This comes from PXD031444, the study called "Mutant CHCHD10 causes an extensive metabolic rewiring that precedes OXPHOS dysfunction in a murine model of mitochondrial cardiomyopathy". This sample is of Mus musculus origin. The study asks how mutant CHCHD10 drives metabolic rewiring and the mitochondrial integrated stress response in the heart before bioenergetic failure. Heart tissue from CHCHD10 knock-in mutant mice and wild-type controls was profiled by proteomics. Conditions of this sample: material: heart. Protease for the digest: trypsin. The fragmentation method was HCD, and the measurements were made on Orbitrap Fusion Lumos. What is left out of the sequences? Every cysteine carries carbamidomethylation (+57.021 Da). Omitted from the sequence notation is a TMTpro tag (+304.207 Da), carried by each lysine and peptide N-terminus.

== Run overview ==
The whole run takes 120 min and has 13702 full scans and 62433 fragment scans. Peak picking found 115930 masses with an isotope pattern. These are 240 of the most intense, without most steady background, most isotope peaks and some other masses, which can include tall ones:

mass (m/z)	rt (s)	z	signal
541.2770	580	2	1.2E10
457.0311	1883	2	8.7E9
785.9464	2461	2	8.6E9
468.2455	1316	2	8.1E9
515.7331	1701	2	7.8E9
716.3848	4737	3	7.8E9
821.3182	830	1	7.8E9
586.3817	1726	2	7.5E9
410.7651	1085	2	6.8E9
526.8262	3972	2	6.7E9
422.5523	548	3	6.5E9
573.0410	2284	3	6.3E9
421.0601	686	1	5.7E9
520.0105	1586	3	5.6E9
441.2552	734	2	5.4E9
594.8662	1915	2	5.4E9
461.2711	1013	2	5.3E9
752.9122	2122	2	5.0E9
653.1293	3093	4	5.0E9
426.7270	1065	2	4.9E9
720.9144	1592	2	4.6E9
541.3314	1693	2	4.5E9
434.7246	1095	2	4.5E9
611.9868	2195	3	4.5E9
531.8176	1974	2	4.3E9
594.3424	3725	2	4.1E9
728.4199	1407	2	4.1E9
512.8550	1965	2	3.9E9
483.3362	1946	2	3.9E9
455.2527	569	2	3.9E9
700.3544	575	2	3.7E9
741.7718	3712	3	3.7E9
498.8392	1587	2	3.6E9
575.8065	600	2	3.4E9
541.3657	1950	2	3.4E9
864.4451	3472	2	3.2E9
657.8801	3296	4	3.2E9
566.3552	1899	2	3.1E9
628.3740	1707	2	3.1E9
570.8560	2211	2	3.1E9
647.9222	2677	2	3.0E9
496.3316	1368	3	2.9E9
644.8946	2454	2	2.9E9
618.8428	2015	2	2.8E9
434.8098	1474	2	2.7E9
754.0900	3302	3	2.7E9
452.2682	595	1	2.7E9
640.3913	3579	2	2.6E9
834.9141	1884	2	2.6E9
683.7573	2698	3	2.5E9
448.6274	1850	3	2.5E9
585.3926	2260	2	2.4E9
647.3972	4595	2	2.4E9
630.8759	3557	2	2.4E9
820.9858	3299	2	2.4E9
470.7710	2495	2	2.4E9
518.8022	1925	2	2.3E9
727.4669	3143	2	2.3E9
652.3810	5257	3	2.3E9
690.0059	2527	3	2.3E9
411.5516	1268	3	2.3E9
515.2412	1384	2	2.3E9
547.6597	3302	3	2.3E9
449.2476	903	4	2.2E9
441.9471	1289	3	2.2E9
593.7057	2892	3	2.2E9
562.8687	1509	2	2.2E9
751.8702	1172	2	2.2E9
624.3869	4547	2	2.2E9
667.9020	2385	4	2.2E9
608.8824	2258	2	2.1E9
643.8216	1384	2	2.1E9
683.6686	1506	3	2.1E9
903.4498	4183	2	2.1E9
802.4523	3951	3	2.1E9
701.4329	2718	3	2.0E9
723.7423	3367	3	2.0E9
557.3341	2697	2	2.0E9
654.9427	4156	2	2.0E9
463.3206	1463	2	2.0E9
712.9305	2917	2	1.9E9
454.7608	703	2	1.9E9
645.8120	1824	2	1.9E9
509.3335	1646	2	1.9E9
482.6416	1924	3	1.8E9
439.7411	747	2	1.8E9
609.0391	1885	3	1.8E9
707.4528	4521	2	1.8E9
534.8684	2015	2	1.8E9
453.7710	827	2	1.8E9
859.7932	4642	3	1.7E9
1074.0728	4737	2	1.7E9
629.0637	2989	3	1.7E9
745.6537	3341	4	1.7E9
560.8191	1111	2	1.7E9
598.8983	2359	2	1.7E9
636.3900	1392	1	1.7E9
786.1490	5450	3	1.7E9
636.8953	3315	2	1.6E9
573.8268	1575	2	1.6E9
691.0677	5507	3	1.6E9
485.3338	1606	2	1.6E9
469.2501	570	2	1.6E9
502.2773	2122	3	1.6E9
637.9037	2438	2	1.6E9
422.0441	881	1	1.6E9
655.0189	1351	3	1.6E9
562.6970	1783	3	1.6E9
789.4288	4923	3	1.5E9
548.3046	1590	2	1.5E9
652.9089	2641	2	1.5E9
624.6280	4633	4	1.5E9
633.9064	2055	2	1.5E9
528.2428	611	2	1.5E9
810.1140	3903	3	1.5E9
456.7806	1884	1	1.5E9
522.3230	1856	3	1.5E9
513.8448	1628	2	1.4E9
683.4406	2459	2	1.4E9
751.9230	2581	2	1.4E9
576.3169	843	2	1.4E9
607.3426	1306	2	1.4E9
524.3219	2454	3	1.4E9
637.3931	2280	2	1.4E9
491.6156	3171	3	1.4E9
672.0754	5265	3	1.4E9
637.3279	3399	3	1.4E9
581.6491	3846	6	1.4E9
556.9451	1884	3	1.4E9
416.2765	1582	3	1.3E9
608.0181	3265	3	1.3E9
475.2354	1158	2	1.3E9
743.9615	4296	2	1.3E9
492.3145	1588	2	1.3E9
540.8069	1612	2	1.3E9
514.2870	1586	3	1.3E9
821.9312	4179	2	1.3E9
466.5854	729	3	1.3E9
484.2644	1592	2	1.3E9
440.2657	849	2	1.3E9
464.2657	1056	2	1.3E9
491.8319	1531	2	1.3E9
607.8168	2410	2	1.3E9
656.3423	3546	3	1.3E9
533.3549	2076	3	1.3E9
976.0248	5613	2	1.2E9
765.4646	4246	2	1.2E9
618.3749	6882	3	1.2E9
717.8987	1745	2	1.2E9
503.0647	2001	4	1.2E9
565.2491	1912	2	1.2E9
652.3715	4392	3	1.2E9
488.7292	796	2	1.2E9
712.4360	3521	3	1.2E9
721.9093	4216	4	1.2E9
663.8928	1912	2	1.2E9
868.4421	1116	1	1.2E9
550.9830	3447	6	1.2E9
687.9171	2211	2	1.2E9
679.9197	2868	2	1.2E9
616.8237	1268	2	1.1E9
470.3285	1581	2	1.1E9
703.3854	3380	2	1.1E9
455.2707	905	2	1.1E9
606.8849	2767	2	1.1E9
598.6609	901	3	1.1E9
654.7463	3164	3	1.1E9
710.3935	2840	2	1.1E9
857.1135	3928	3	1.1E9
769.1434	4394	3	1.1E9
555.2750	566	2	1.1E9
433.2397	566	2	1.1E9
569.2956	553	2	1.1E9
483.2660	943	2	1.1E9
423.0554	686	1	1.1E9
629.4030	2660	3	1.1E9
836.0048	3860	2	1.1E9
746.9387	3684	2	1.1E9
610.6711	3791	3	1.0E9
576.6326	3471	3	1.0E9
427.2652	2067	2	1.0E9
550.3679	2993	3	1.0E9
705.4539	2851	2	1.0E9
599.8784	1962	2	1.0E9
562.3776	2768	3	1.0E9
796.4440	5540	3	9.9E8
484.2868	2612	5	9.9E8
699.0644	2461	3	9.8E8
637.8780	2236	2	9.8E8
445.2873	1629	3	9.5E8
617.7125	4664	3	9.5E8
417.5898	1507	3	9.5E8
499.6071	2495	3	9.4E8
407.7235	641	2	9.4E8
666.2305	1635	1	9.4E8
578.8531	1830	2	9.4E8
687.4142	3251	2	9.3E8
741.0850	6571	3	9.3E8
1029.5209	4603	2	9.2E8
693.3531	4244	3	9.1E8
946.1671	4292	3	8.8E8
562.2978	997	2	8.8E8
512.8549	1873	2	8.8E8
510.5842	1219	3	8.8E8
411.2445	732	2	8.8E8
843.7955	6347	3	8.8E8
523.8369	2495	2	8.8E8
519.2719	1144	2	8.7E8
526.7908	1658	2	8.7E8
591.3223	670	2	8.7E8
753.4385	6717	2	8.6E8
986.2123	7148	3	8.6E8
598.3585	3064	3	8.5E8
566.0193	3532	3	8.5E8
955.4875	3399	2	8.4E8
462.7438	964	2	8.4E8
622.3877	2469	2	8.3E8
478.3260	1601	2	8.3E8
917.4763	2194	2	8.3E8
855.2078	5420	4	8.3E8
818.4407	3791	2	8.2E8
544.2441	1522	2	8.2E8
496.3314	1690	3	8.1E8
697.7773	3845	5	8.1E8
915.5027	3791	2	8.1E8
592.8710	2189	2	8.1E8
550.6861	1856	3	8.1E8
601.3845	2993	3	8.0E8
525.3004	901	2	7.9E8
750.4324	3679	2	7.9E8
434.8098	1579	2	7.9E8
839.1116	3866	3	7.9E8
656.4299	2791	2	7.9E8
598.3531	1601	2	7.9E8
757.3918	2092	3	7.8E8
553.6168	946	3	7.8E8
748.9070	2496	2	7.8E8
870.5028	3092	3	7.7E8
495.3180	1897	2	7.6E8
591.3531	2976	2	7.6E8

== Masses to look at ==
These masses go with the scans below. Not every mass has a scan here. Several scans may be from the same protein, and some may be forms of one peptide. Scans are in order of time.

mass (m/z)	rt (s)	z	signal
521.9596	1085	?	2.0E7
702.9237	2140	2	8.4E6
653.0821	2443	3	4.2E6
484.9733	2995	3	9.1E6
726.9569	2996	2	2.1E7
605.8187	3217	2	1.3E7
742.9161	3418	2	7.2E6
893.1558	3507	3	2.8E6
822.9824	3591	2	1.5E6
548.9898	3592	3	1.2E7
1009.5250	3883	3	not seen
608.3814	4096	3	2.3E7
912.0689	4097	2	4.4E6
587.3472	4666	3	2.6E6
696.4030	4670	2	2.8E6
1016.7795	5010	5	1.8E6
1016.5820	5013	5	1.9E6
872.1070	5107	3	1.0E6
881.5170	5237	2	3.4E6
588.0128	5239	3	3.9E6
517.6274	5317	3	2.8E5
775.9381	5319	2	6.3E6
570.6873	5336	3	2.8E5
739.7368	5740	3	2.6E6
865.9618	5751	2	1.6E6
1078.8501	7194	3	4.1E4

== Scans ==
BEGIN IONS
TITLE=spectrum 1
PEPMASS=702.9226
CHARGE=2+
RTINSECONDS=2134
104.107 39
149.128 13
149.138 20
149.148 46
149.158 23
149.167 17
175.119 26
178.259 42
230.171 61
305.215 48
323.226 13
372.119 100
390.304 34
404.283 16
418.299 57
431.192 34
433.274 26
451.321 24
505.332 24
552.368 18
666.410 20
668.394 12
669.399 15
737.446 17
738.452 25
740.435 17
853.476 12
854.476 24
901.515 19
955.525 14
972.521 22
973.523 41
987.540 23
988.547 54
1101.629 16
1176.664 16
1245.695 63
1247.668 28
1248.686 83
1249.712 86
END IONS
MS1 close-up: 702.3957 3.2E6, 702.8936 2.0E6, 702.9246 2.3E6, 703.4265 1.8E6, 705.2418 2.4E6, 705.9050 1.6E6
Possible sequences:
  ISYANTK 99%
Ion assignments: cleaved tag 305.215; a1 390.304; b1 418.299; y1 451.321; b2 505.332; y2 552.368; y3 666.410; b3 668.394; y4 737.446; b5 853.476; y6 987.540

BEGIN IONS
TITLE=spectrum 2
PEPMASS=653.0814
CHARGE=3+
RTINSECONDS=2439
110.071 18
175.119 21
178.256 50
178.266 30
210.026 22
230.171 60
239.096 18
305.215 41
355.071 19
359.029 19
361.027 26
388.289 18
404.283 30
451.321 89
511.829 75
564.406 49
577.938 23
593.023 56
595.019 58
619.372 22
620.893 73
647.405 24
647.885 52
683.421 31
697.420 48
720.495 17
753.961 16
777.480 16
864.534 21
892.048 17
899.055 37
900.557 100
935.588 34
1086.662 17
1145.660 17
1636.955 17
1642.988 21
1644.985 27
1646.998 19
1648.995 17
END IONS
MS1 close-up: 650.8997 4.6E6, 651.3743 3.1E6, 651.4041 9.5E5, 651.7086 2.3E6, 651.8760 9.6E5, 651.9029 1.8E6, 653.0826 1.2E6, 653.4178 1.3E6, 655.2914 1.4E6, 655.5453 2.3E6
Possible sequences:
  VKADTNGVIK 99%
Ion assignments: cleaved tag 305.215; b1 404.283; y1 451.321; b4(2+) 511.829; y2 564.406; b6(2+) 619.372; precursor-NH3(3+) 647.405; b7(2+) 647.885; b8(2+) 697.420; y4 720.495; b9(2+) 753.961; y9(2+) 777.480; y6 935.588

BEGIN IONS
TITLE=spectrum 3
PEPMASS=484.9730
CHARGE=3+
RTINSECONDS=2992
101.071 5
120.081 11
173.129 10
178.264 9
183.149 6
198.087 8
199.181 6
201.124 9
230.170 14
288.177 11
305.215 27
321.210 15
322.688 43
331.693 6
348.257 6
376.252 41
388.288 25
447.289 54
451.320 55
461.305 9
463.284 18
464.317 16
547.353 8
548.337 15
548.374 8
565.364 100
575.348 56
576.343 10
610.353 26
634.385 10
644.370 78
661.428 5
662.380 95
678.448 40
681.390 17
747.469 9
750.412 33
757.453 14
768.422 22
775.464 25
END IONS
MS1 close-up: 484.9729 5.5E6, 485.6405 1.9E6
Possible sequences:
  AAQSLLNK 99%
Ion assignments: imm. Q 101.071; SL-CO internal 173.129; SL internal 201.124; cleaved tag 305.215; a1 348.257; b1 376.252; b2 447.289; y1 451.320; a3 547.353; y2-NH3 548.337; y2 565.364; b3 575.348; a4 634.385; b4-H2O 644.370; b4 662.380; y3 678.448; a5 747.469; b5-H2O 757.453; b5 775.464

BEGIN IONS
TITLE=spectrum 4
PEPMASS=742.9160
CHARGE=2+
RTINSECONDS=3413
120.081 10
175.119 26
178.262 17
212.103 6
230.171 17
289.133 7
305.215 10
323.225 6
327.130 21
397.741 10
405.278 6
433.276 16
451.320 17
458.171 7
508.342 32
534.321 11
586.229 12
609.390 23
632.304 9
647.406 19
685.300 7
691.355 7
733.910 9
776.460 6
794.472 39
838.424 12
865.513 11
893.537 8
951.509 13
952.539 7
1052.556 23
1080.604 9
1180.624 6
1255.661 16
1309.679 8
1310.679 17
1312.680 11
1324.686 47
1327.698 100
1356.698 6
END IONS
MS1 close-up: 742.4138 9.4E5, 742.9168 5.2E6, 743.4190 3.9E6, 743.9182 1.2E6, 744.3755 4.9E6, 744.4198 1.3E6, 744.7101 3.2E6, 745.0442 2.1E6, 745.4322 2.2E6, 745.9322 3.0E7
Possible sequences:
  QTLFASQVMR 99%
Ion assignments: imm. F 120.081; y1 175.119; y2-NH3 289.133; cleaved tag 305.215; a1 405.278; b1 433.276; b2 534.321; b3 647.406; y6 691.355; precursor-H2O(2+) 733.910; b4-H2O 776.460; b4 794.472; y7 838.424; b5 865.513; y8 951.509; b6 952.539; y9 1052.556; b7 1080.604

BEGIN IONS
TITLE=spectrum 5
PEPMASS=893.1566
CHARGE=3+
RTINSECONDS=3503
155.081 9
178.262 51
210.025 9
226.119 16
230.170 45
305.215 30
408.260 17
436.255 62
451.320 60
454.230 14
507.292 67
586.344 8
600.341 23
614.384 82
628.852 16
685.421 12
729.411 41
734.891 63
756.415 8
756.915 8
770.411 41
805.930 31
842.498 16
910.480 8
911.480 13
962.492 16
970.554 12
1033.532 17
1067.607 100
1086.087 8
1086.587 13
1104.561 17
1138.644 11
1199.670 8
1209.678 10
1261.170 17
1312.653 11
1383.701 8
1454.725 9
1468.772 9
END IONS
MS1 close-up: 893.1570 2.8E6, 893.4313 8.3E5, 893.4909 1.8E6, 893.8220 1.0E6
Possible sequences: no peptide assigned

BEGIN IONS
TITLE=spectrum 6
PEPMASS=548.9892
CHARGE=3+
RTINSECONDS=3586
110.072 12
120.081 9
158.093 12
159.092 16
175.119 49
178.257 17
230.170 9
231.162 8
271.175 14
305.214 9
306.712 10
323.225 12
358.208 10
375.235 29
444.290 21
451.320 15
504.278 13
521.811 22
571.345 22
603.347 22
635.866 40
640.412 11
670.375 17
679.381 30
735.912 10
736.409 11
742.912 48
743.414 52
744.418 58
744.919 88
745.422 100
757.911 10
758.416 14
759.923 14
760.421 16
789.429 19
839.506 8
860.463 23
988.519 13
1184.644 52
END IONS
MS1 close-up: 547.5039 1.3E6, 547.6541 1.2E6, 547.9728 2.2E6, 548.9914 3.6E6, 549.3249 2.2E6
Possible sequences:
  RPVQAWVESLR 99%
Ion assignments: y1-NH3 158.093; imm. W 159.092; y1 175.119; b1(2+) 231.162; y2-NH3 271.175; cleaved tag 305.214; y3-NH3 358.208; y3 375.235; y4 504.278; b6(2+) 521.811; b7(2+) 571.345; y5 603.347; b8(2+) 635.866; b3-NH3 640.412; b9-H2O(2+) 670.375; b9(2+) 679.381; y6 789.429; b5-NH3 839.506; y7 860.463; y8 988.519; y10 1184.644

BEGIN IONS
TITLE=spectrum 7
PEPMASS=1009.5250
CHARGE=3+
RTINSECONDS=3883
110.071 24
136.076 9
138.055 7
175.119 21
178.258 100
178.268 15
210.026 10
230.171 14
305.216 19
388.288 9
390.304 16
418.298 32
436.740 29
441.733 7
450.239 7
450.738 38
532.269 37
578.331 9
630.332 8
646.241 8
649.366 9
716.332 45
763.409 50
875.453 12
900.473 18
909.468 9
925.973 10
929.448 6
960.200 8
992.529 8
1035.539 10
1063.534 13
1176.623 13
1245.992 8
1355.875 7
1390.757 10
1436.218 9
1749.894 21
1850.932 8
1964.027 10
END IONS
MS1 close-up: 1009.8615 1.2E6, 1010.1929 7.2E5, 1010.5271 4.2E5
Possible sequences:
  ICANHYITPMMELKPNAGSDR 99%
Ion assignments: imm. H 110.071; imm. Y 136.076; y1 175.119; cleaved tag 305.216; a1 390.304; b1 418.298; b5-H2O(2+) 441.733; b5(2+) 450.738; b6(2+) 532.269; b2 578.331; b8-H2O(2+) 630.332; b3 649.366; y7 716.332; b4 763.409; y13(2+) 875.453; b5 900.473; y14(2+) 925.973; a6 1035.539; b6 1063.534; b7 1176.623; y10 1390.757; y13 1749.894; y14 1850.932; y15 1964.027

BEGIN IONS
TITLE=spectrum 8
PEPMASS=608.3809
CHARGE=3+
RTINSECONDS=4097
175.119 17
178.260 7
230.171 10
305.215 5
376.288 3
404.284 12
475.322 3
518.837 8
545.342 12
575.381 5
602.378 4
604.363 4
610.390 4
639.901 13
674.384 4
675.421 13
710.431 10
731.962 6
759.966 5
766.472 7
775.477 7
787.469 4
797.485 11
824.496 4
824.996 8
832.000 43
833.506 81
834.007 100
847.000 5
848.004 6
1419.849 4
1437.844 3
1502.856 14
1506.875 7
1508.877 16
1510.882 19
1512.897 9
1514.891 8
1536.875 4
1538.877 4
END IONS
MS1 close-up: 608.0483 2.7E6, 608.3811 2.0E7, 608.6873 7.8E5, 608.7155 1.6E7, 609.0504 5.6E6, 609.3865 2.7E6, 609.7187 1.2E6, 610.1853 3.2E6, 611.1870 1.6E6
Possible sequences:
  VAEKLEALSVR 99%
Ion assignments: y1 175.119; cleaved tag 305.215; a1 376.288; b1 404.284; b2 475.322; b4(2+) 518.837; y5 545.342; b5(2+) 575.381; precursor-H2O(3+) 602.378; b3 604.363; y8(2+) 610.390; b6(2+) 639.901; y6 674.384; b7(2+) 675.421; y10(2+) 710.431; b8(2+) 731.962; b9-H2O(2+) 766.472; b9(2+) 775.477; y7 787.469; y10 1419.849

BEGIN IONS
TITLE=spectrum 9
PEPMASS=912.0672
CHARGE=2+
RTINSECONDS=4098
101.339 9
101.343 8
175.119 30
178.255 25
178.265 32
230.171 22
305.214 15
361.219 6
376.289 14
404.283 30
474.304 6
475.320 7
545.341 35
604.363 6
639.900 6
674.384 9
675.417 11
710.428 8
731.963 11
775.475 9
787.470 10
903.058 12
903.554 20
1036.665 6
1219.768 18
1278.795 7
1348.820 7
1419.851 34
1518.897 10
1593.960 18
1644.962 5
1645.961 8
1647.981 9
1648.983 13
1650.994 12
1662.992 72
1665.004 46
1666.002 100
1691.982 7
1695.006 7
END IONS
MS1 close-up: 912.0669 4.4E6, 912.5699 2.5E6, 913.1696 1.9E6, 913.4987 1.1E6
The same neutral mass as scan 8, at another charge and at about the same time. The peaks in common include that scan's b8(2+), b9(2+), y1, y5, y6, y7, y10 and y10(2+).
Possible sequences:
  VAEKLEALSVR 99%
Ion assignments: y1 175.119; cleaved tag 305.214; y3 361.219; a1 376.289; b1 404.283; y4 474.304; b2 475.320; y5 545.341; b3 604.363; b6(2+) 639.900; y6 674.384; b7(2+) 675.417; y10(2+) 710.428; b8(2+) 731.963; b9(2+) 775.475; y7 787.470; precursor-H2O(2+) 903.058; precursor-NH3(2+) 903.554; b4 1036.665; y8 1219.768; b6 1278.795; y9 1348.820; y10 1419.851

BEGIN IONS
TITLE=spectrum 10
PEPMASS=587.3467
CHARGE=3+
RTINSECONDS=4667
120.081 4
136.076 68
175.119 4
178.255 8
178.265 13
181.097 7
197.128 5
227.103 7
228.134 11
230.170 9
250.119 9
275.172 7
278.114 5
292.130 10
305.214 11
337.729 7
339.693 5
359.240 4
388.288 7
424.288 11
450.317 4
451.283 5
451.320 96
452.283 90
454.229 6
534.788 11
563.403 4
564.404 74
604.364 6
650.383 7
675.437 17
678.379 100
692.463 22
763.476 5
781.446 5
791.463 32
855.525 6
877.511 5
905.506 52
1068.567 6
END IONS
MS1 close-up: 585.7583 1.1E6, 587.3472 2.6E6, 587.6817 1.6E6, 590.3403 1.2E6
Possible sequences:
  FPELNYQLK 99%
Ion assignments: imm. F 120.081; imm. Y 136.076; PE internal 227.103; LN internal 228.134; NY-CO internal 250.119; NY internal 278.114; YQ internal 292.130; cleaved tag 305.214; a1 424.288; y1 451.320; b1 452.283; PELN internal 454.229; y2 564.404; a3 650.383; y3-NH3 675.437; b3 678.379; y3 692.463; b4 791.463; y4 855.525; a5 877.511; b5 905.506; b6 1068.567

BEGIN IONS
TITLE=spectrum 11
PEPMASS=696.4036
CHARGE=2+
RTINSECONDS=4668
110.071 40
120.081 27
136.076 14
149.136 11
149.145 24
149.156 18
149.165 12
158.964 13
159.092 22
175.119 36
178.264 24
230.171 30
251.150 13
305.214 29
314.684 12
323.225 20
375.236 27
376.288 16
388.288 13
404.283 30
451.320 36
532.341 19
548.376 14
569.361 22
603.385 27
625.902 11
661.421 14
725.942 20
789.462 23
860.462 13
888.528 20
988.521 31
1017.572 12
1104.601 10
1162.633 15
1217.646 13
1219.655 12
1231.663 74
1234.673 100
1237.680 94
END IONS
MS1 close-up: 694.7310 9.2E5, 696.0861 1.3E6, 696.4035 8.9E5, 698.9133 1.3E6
Compared with scan 6, this peptide measures about 253.15 Da lighter. The peaks in common include that scan's y1, y3, y7 and y8.
Possible sequences:
  VQAWVESLR 99%
Ion assignments: imm. W 159.092; y1 175.119; cleaved tag 305.214; y3 375.236; a1 376.288; b1 404.283; b2 532.341; b3 603.385; b4 789.462; y7 860.462; b5 888.528; y8 988.521; b6 1017.572; b7 1104.601

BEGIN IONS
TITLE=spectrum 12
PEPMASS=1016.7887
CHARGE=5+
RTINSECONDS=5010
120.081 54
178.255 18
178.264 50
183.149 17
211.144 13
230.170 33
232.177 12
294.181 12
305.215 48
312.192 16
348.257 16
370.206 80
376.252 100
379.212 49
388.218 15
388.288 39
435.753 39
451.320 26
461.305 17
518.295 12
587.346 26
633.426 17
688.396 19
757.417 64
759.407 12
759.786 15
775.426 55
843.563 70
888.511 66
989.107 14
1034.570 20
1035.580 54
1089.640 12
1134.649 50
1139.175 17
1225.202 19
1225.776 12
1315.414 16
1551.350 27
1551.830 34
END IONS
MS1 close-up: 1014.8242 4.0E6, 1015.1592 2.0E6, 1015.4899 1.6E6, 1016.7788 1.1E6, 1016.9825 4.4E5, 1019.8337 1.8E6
Possible sequences:
  APNTSLFVPLTVKPQGPSADGDVGAELTRPLDKNEVK isolated at M+2 85%
Ion assignments: imm. F 120.081; PL-CO internal 183.149; PL internal 211.144; PLT-H2O internal 294.181; cleaved tag 305.215; PLT internal 312.192; a1 348.257; b1 376.252; y1 451.320; b3 587.346; TVK internal 633.426; b4 688.396; b5-H2O 757.417; y15(3+) 759.786; b5 775.426; PLTVK internal 843.563; b6 888.511; b13(2+) 989.107; y24(3+) 1034.570; b7 1035.580; y14(2+) 1089.640; b8 1134.649; y15(2+) 1139.175; y17(2+) 1225.202; y5 1225.776; y29(3+) 1315.414; y24(2+) 1551.350

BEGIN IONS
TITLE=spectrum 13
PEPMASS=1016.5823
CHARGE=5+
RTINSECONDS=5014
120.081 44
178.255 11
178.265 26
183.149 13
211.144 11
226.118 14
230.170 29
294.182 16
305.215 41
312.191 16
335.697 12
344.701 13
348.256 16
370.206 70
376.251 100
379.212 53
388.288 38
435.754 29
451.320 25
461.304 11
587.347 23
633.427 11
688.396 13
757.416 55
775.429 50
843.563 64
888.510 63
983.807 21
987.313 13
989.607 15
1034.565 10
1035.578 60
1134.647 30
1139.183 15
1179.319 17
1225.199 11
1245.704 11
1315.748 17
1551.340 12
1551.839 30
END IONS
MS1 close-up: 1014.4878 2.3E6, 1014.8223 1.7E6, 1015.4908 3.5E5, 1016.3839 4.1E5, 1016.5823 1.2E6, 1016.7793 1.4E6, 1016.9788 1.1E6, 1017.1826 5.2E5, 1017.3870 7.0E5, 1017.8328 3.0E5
Possible sequences:
  APNTSLFVPLTVKPQGPSADGDVGAELTRPLDKNEVK isolated at M+1 85%
Ion assignments: imm. F 120.081; PL-CO internal 183.149; PL internal 211.144; PQ internal 226.118; PLT-H2O internal 294.182; cleaved tag 305.215; PLT internal 312.191; a1 348.256; b1 376.251; y1 451.320; b3 587.347; TVK internal 633.427; b4 688.396; b5-H2O 757.416; b5 775.429; PLTVK internal 843.563; b6 888.510; y24(3+) 1034.565; b7 1035.578; b8 1134.647; y15(2+) 1139.183; y17(2+) 1225.199; y24(2+) 1551.340; y24(2+) isotope 1551.839

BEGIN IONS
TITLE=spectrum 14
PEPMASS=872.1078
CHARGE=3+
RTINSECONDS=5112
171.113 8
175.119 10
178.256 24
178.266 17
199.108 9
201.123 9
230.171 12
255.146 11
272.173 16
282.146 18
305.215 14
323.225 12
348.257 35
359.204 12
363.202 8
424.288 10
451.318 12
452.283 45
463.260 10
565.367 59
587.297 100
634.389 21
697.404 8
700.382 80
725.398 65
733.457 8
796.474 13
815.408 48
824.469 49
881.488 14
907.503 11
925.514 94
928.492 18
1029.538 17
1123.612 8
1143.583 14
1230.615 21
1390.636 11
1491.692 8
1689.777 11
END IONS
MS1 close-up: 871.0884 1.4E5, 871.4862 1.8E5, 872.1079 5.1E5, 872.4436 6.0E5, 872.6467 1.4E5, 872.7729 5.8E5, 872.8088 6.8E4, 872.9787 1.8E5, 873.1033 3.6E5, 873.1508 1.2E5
Possible sequences:
  FICVTPTTCSNTIDLPMSPR 99%
Ion assignments: TP-CO internal 171.113; y1 175.119; TP internal 199.108; VT internal 201.123; y2-NH3 255.146; y2 272.173; cleaved tag 305.215; y3 359.204; a1 424.288; b1 452.283; b2 565.367; y5 587.297; a3 697.404; y6 700.382; b3 725.398; a4 796.474; y7 815.408; b4 824.469; b5-H2O 907.503; b5 925.514; y8 928.492; y9 1029.538; b7 1123.612; y10 1143.583; y11 1230.615; y12 1390.636; y13 1491.692

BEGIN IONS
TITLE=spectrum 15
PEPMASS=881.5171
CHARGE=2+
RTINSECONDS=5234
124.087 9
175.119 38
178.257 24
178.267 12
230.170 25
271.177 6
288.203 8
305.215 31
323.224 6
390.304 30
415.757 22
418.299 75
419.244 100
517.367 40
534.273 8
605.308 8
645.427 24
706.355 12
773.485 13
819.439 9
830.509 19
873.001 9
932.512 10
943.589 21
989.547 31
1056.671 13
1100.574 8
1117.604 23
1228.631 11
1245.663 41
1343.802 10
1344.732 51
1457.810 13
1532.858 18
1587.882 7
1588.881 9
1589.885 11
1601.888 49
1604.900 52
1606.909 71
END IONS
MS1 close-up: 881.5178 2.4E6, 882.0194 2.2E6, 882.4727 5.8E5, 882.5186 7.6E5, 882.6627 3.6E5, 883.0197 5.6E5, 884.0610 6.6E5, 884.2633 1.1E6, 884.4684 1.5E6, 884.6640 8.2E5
Possible sequences:
  LVQQGLLTADMLR 99%
Ion assignments: y1 175.119; y2-NH3 271.177; y2 288.203; cleaved tag 305.215; a1 390.304; b1 418.299; y3 419.244; b2 517.367; y4 534.273; y5 605.308; b3 645.427; y6 706.355; b4 773.485; y7 819.439; b5 830.509; precursor-NH3(2+) 873.001; b6 943.589; y9 989.547; b7 1056.671; y10-NH3 1100.574; y10 1117.604; y11-NH3 1228.631; y11 1245.663; y12 1344.732; b11-NH3 1457.810

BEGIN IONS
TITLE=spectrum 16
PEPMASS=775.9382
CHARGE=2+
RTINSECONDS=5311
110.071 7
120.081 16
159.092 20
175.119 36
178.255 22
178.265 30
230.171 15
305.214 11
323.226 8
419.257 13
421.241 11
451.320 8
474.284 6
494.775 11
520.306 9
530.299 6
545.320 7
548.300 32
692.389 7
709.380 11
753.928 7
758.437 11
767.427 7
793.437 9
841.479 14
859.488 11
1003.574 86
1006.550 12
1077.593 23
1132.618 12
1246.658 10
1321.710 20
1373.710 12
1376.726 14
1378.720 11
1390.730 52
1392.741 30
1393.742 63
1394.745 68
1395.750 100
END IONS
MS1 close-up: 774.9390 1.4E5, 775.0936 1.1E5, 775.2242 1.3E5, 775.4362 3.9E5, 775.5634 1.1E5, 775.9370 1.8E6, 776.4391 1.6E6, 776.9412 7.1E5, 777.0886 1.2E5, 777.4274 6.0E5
Possible sequences:
  NEPLTFAWLR 99%
Ion assignments: imm. F 120.081; imm. W 159.092; y1 175.119; cleaved tag 305.214; b1 419.257; y3 474.284; a2 520.306; PLTFA internal 530.299; y4 545.320; b2 548.300; y5 692.389; b4 758.437; precursor-NH3(2+) 767.427; y6 793.437; b5-H2O 841.479; b5 859.488; y8 1003.574; b6 1006.550; b7 1077.593; y9 1132.618

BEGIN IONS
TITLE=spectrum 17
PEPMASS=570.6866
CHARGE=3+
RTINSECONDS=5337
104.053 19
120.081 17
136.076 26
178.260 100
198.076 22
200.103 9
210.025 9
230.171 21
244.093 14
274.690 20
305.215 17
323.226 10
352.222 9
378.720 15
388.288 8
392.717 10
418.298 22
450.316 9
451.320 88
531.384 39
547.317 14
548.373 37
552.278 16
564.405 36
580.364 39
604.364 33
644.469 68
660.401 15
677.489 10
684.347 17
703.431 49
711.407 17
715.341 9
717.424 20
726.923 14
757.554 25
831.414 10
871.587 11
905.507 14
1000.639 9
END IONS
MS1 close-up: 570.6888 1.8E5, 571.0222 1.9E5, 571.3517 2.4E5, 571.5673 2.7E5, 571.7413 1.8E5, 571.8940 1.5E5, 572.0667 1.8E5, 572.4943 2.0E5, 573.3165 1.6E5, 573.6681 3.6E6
Possible sequences:
  DALVMAQILK 85%
Ion assignments: imm. M 104.053; cleaved tag 305.215; y1 451.320; y2 564.405; b3 604.364; y3 677.489; b4 703.431; b6 905.507

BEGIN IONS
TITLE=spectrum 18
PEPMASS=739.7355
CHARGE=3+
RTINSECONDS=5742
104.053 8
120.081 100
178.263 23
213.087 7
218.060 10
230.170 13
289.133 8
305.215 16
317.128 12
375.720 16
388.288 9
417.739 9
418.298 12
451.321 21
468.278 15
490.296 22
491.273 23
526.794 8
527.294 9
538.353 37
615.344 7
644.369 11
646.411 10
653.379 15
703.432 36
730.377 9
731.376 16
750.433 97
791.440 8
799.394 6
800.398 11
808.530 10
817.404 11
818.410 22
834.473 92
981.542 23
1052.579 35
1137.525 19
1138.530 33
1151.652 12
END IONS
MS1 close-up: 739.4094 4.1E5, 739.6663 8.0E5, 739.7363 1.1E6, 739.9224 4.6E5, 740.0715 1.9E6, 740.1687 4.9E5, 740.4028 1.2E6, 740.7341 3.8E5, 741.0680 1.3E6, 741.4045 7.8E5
Possible sequences:
  ILDGMFAVCGVPDSK 99%
Ion assignments: imm. M 104.053; imm. F 120.081; PD internal 213.087; CG internal 218.060; cleaved tag 305.215; VCG internal 317.128; y4(2+) 375.720; b1 418.298; y1 451.321; y2 538.353; b3 646.411; y3 653.379; b4 703.432; y4 750.433; b5 834.473; b6 981.542; b7 1052.579; b8 1151.652

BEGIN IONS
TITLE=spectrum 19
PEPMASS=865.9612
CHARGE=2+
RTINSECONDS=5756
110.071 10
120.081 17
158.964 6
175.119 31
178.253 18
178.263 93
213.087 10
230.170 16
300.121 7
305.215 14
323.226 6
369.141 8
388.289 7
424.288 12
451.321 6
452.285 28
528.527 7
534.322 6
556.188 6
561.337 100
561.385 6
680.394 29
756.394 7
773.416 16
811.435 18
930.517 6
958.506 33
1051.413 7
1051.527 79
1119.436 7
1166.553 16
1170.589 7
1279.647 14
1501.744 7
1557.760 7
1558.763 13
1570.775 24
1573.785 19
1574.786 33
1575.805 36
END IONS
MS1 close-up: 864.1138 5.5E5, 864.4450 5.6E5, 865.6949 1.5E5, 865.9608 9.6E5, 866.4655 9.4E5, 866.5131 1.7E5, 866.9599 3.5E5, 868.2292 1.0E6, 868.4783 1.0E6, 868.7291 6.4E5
Possible sequences:
  FIDMFPDSSLVR 99%
Ion assignments: imm. F 120.081; y1 175.119; PD internal 213.087; PDS internal 300.121; cleaved tag 305.215; a1 424.288; b1 452.285; y5 561.337; b3 680.394; y7-NH3 756.394; y7 773.416; b4 811.435; b5 958.506; y9 1051.527; y10 1166.553; b7 1170.589; y11 1279.647

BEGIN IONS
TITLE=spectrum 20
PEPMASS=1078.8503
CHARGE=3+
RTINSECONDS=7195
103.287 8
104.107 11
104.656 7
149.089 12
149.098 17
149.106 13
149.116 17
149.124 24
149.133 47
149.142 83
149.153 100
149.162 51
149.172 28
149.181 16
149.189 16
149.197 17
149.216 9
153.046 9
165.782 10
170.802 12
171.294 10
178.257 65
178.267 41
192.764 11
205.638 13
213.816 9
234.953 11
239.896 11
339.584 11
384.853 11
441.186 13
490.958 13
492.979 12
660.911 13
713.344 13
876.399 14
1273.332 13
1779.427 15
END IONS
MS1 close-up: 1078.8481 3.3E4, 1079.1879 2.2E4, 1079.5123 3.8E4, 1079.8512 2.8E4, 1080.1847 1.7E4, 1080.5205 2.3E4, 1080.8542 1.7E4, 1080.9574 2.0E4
Possible sequences: unknown

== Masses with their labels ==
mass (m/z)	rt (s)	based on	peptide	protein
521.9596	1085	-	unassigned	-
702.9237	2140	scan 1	ISYANTK	Mrpl4
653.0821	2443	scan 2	VKADTNGVIK	Ddx19a
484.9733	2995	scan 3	AAQSLLNK	Ddx19a
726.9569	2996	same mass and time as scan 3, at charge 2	AAQSLLNK	Ddx19a
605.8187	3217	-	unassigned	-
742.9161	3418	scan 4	QTLFASQVMR	Nt5c2
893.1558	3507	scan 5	unassigned	-
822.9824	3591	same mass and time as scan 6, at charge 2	RPVQAWVESLR	Mrpl4
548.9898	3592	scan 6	RPVQAWVESLR	Mrpl4
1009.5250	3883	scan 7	ICANHYITPMMELKPNAGSDR	Ranbp1
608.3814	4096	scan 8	VAEKLEALSVR	Ranbp1
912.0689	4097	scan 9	VAEKLEALSVR	Ranbp1
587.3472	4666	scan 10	FPELNYQLK	Stat3
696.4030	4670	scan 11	VQAWVESLR	Mrpl4
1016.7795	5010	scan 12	APNTSLFVPLTVKPQGPSADGDVGAELTRPLDKNEVK isolated at M+2	Supv3l1
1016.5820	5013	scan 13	APNTSLFVPLTVKPQGPSADGDVGAELTRPLDKNEVK isolated at M+1	Supv3l1
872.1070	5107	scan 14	FICVTPTTCSNTIDLPMSPR	Stat3
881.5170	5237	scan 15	LVQQGLLTADMLR	Supv3l1
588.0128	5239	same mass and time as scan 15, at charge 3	LVQQGLLTADMLR	Supv3l1
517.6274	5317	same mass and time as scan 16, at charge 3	NEPLTFAWLR	Supv3l1
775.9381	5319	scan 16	NEPLTFAWLR	Supv3l1
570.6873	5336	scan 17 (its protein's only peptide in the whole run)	DALVMAQILK	Taf9b (rests on one peptide)
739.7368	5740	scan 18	ILDGMFAVCGVPDSK	Hars1
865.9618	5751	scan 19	FIDMFPDSSLVR	Supv3l1
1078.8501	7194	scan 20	unassigned	-

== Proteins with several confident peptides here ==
- Scans 1, 6 and 11: 3 peptides of Large ribosomal subunit protein uL4m (Mrpl4, Q9DCU6). These scans cover residues 60-70 and 109-115 of its 294 residues.
- Scans 2 and 3: 2 peptides of ATP-dependent RNA helicase DDX19A (Ddx19a, Q61655). These scans cover residues 30-39 and 56-63 of its 478 residues.
- Scans 7, 8 and 9: 2 peptides of Ran-specific GTPase-activating protein (Ranbp1, P34022). These scans cover residues 98-118 and 179-189 of its 203 residues.
- Scans 10 and 14: 2 peptides of Signal transducer and activator of transcription 3 (Stat3, P42227). These scans cover residues 355-363 and 710-729 of its 770 residues.
- Scans 12, 13, 15, 16 and 19: 4 peptides of ATP-dependent RNA helicase SUPV3L1, mitochondrial (Supv3l1, Q80YD1). These scans cover residues 58-94, 600-609, 645-656 and 737-749 of its 779 residues.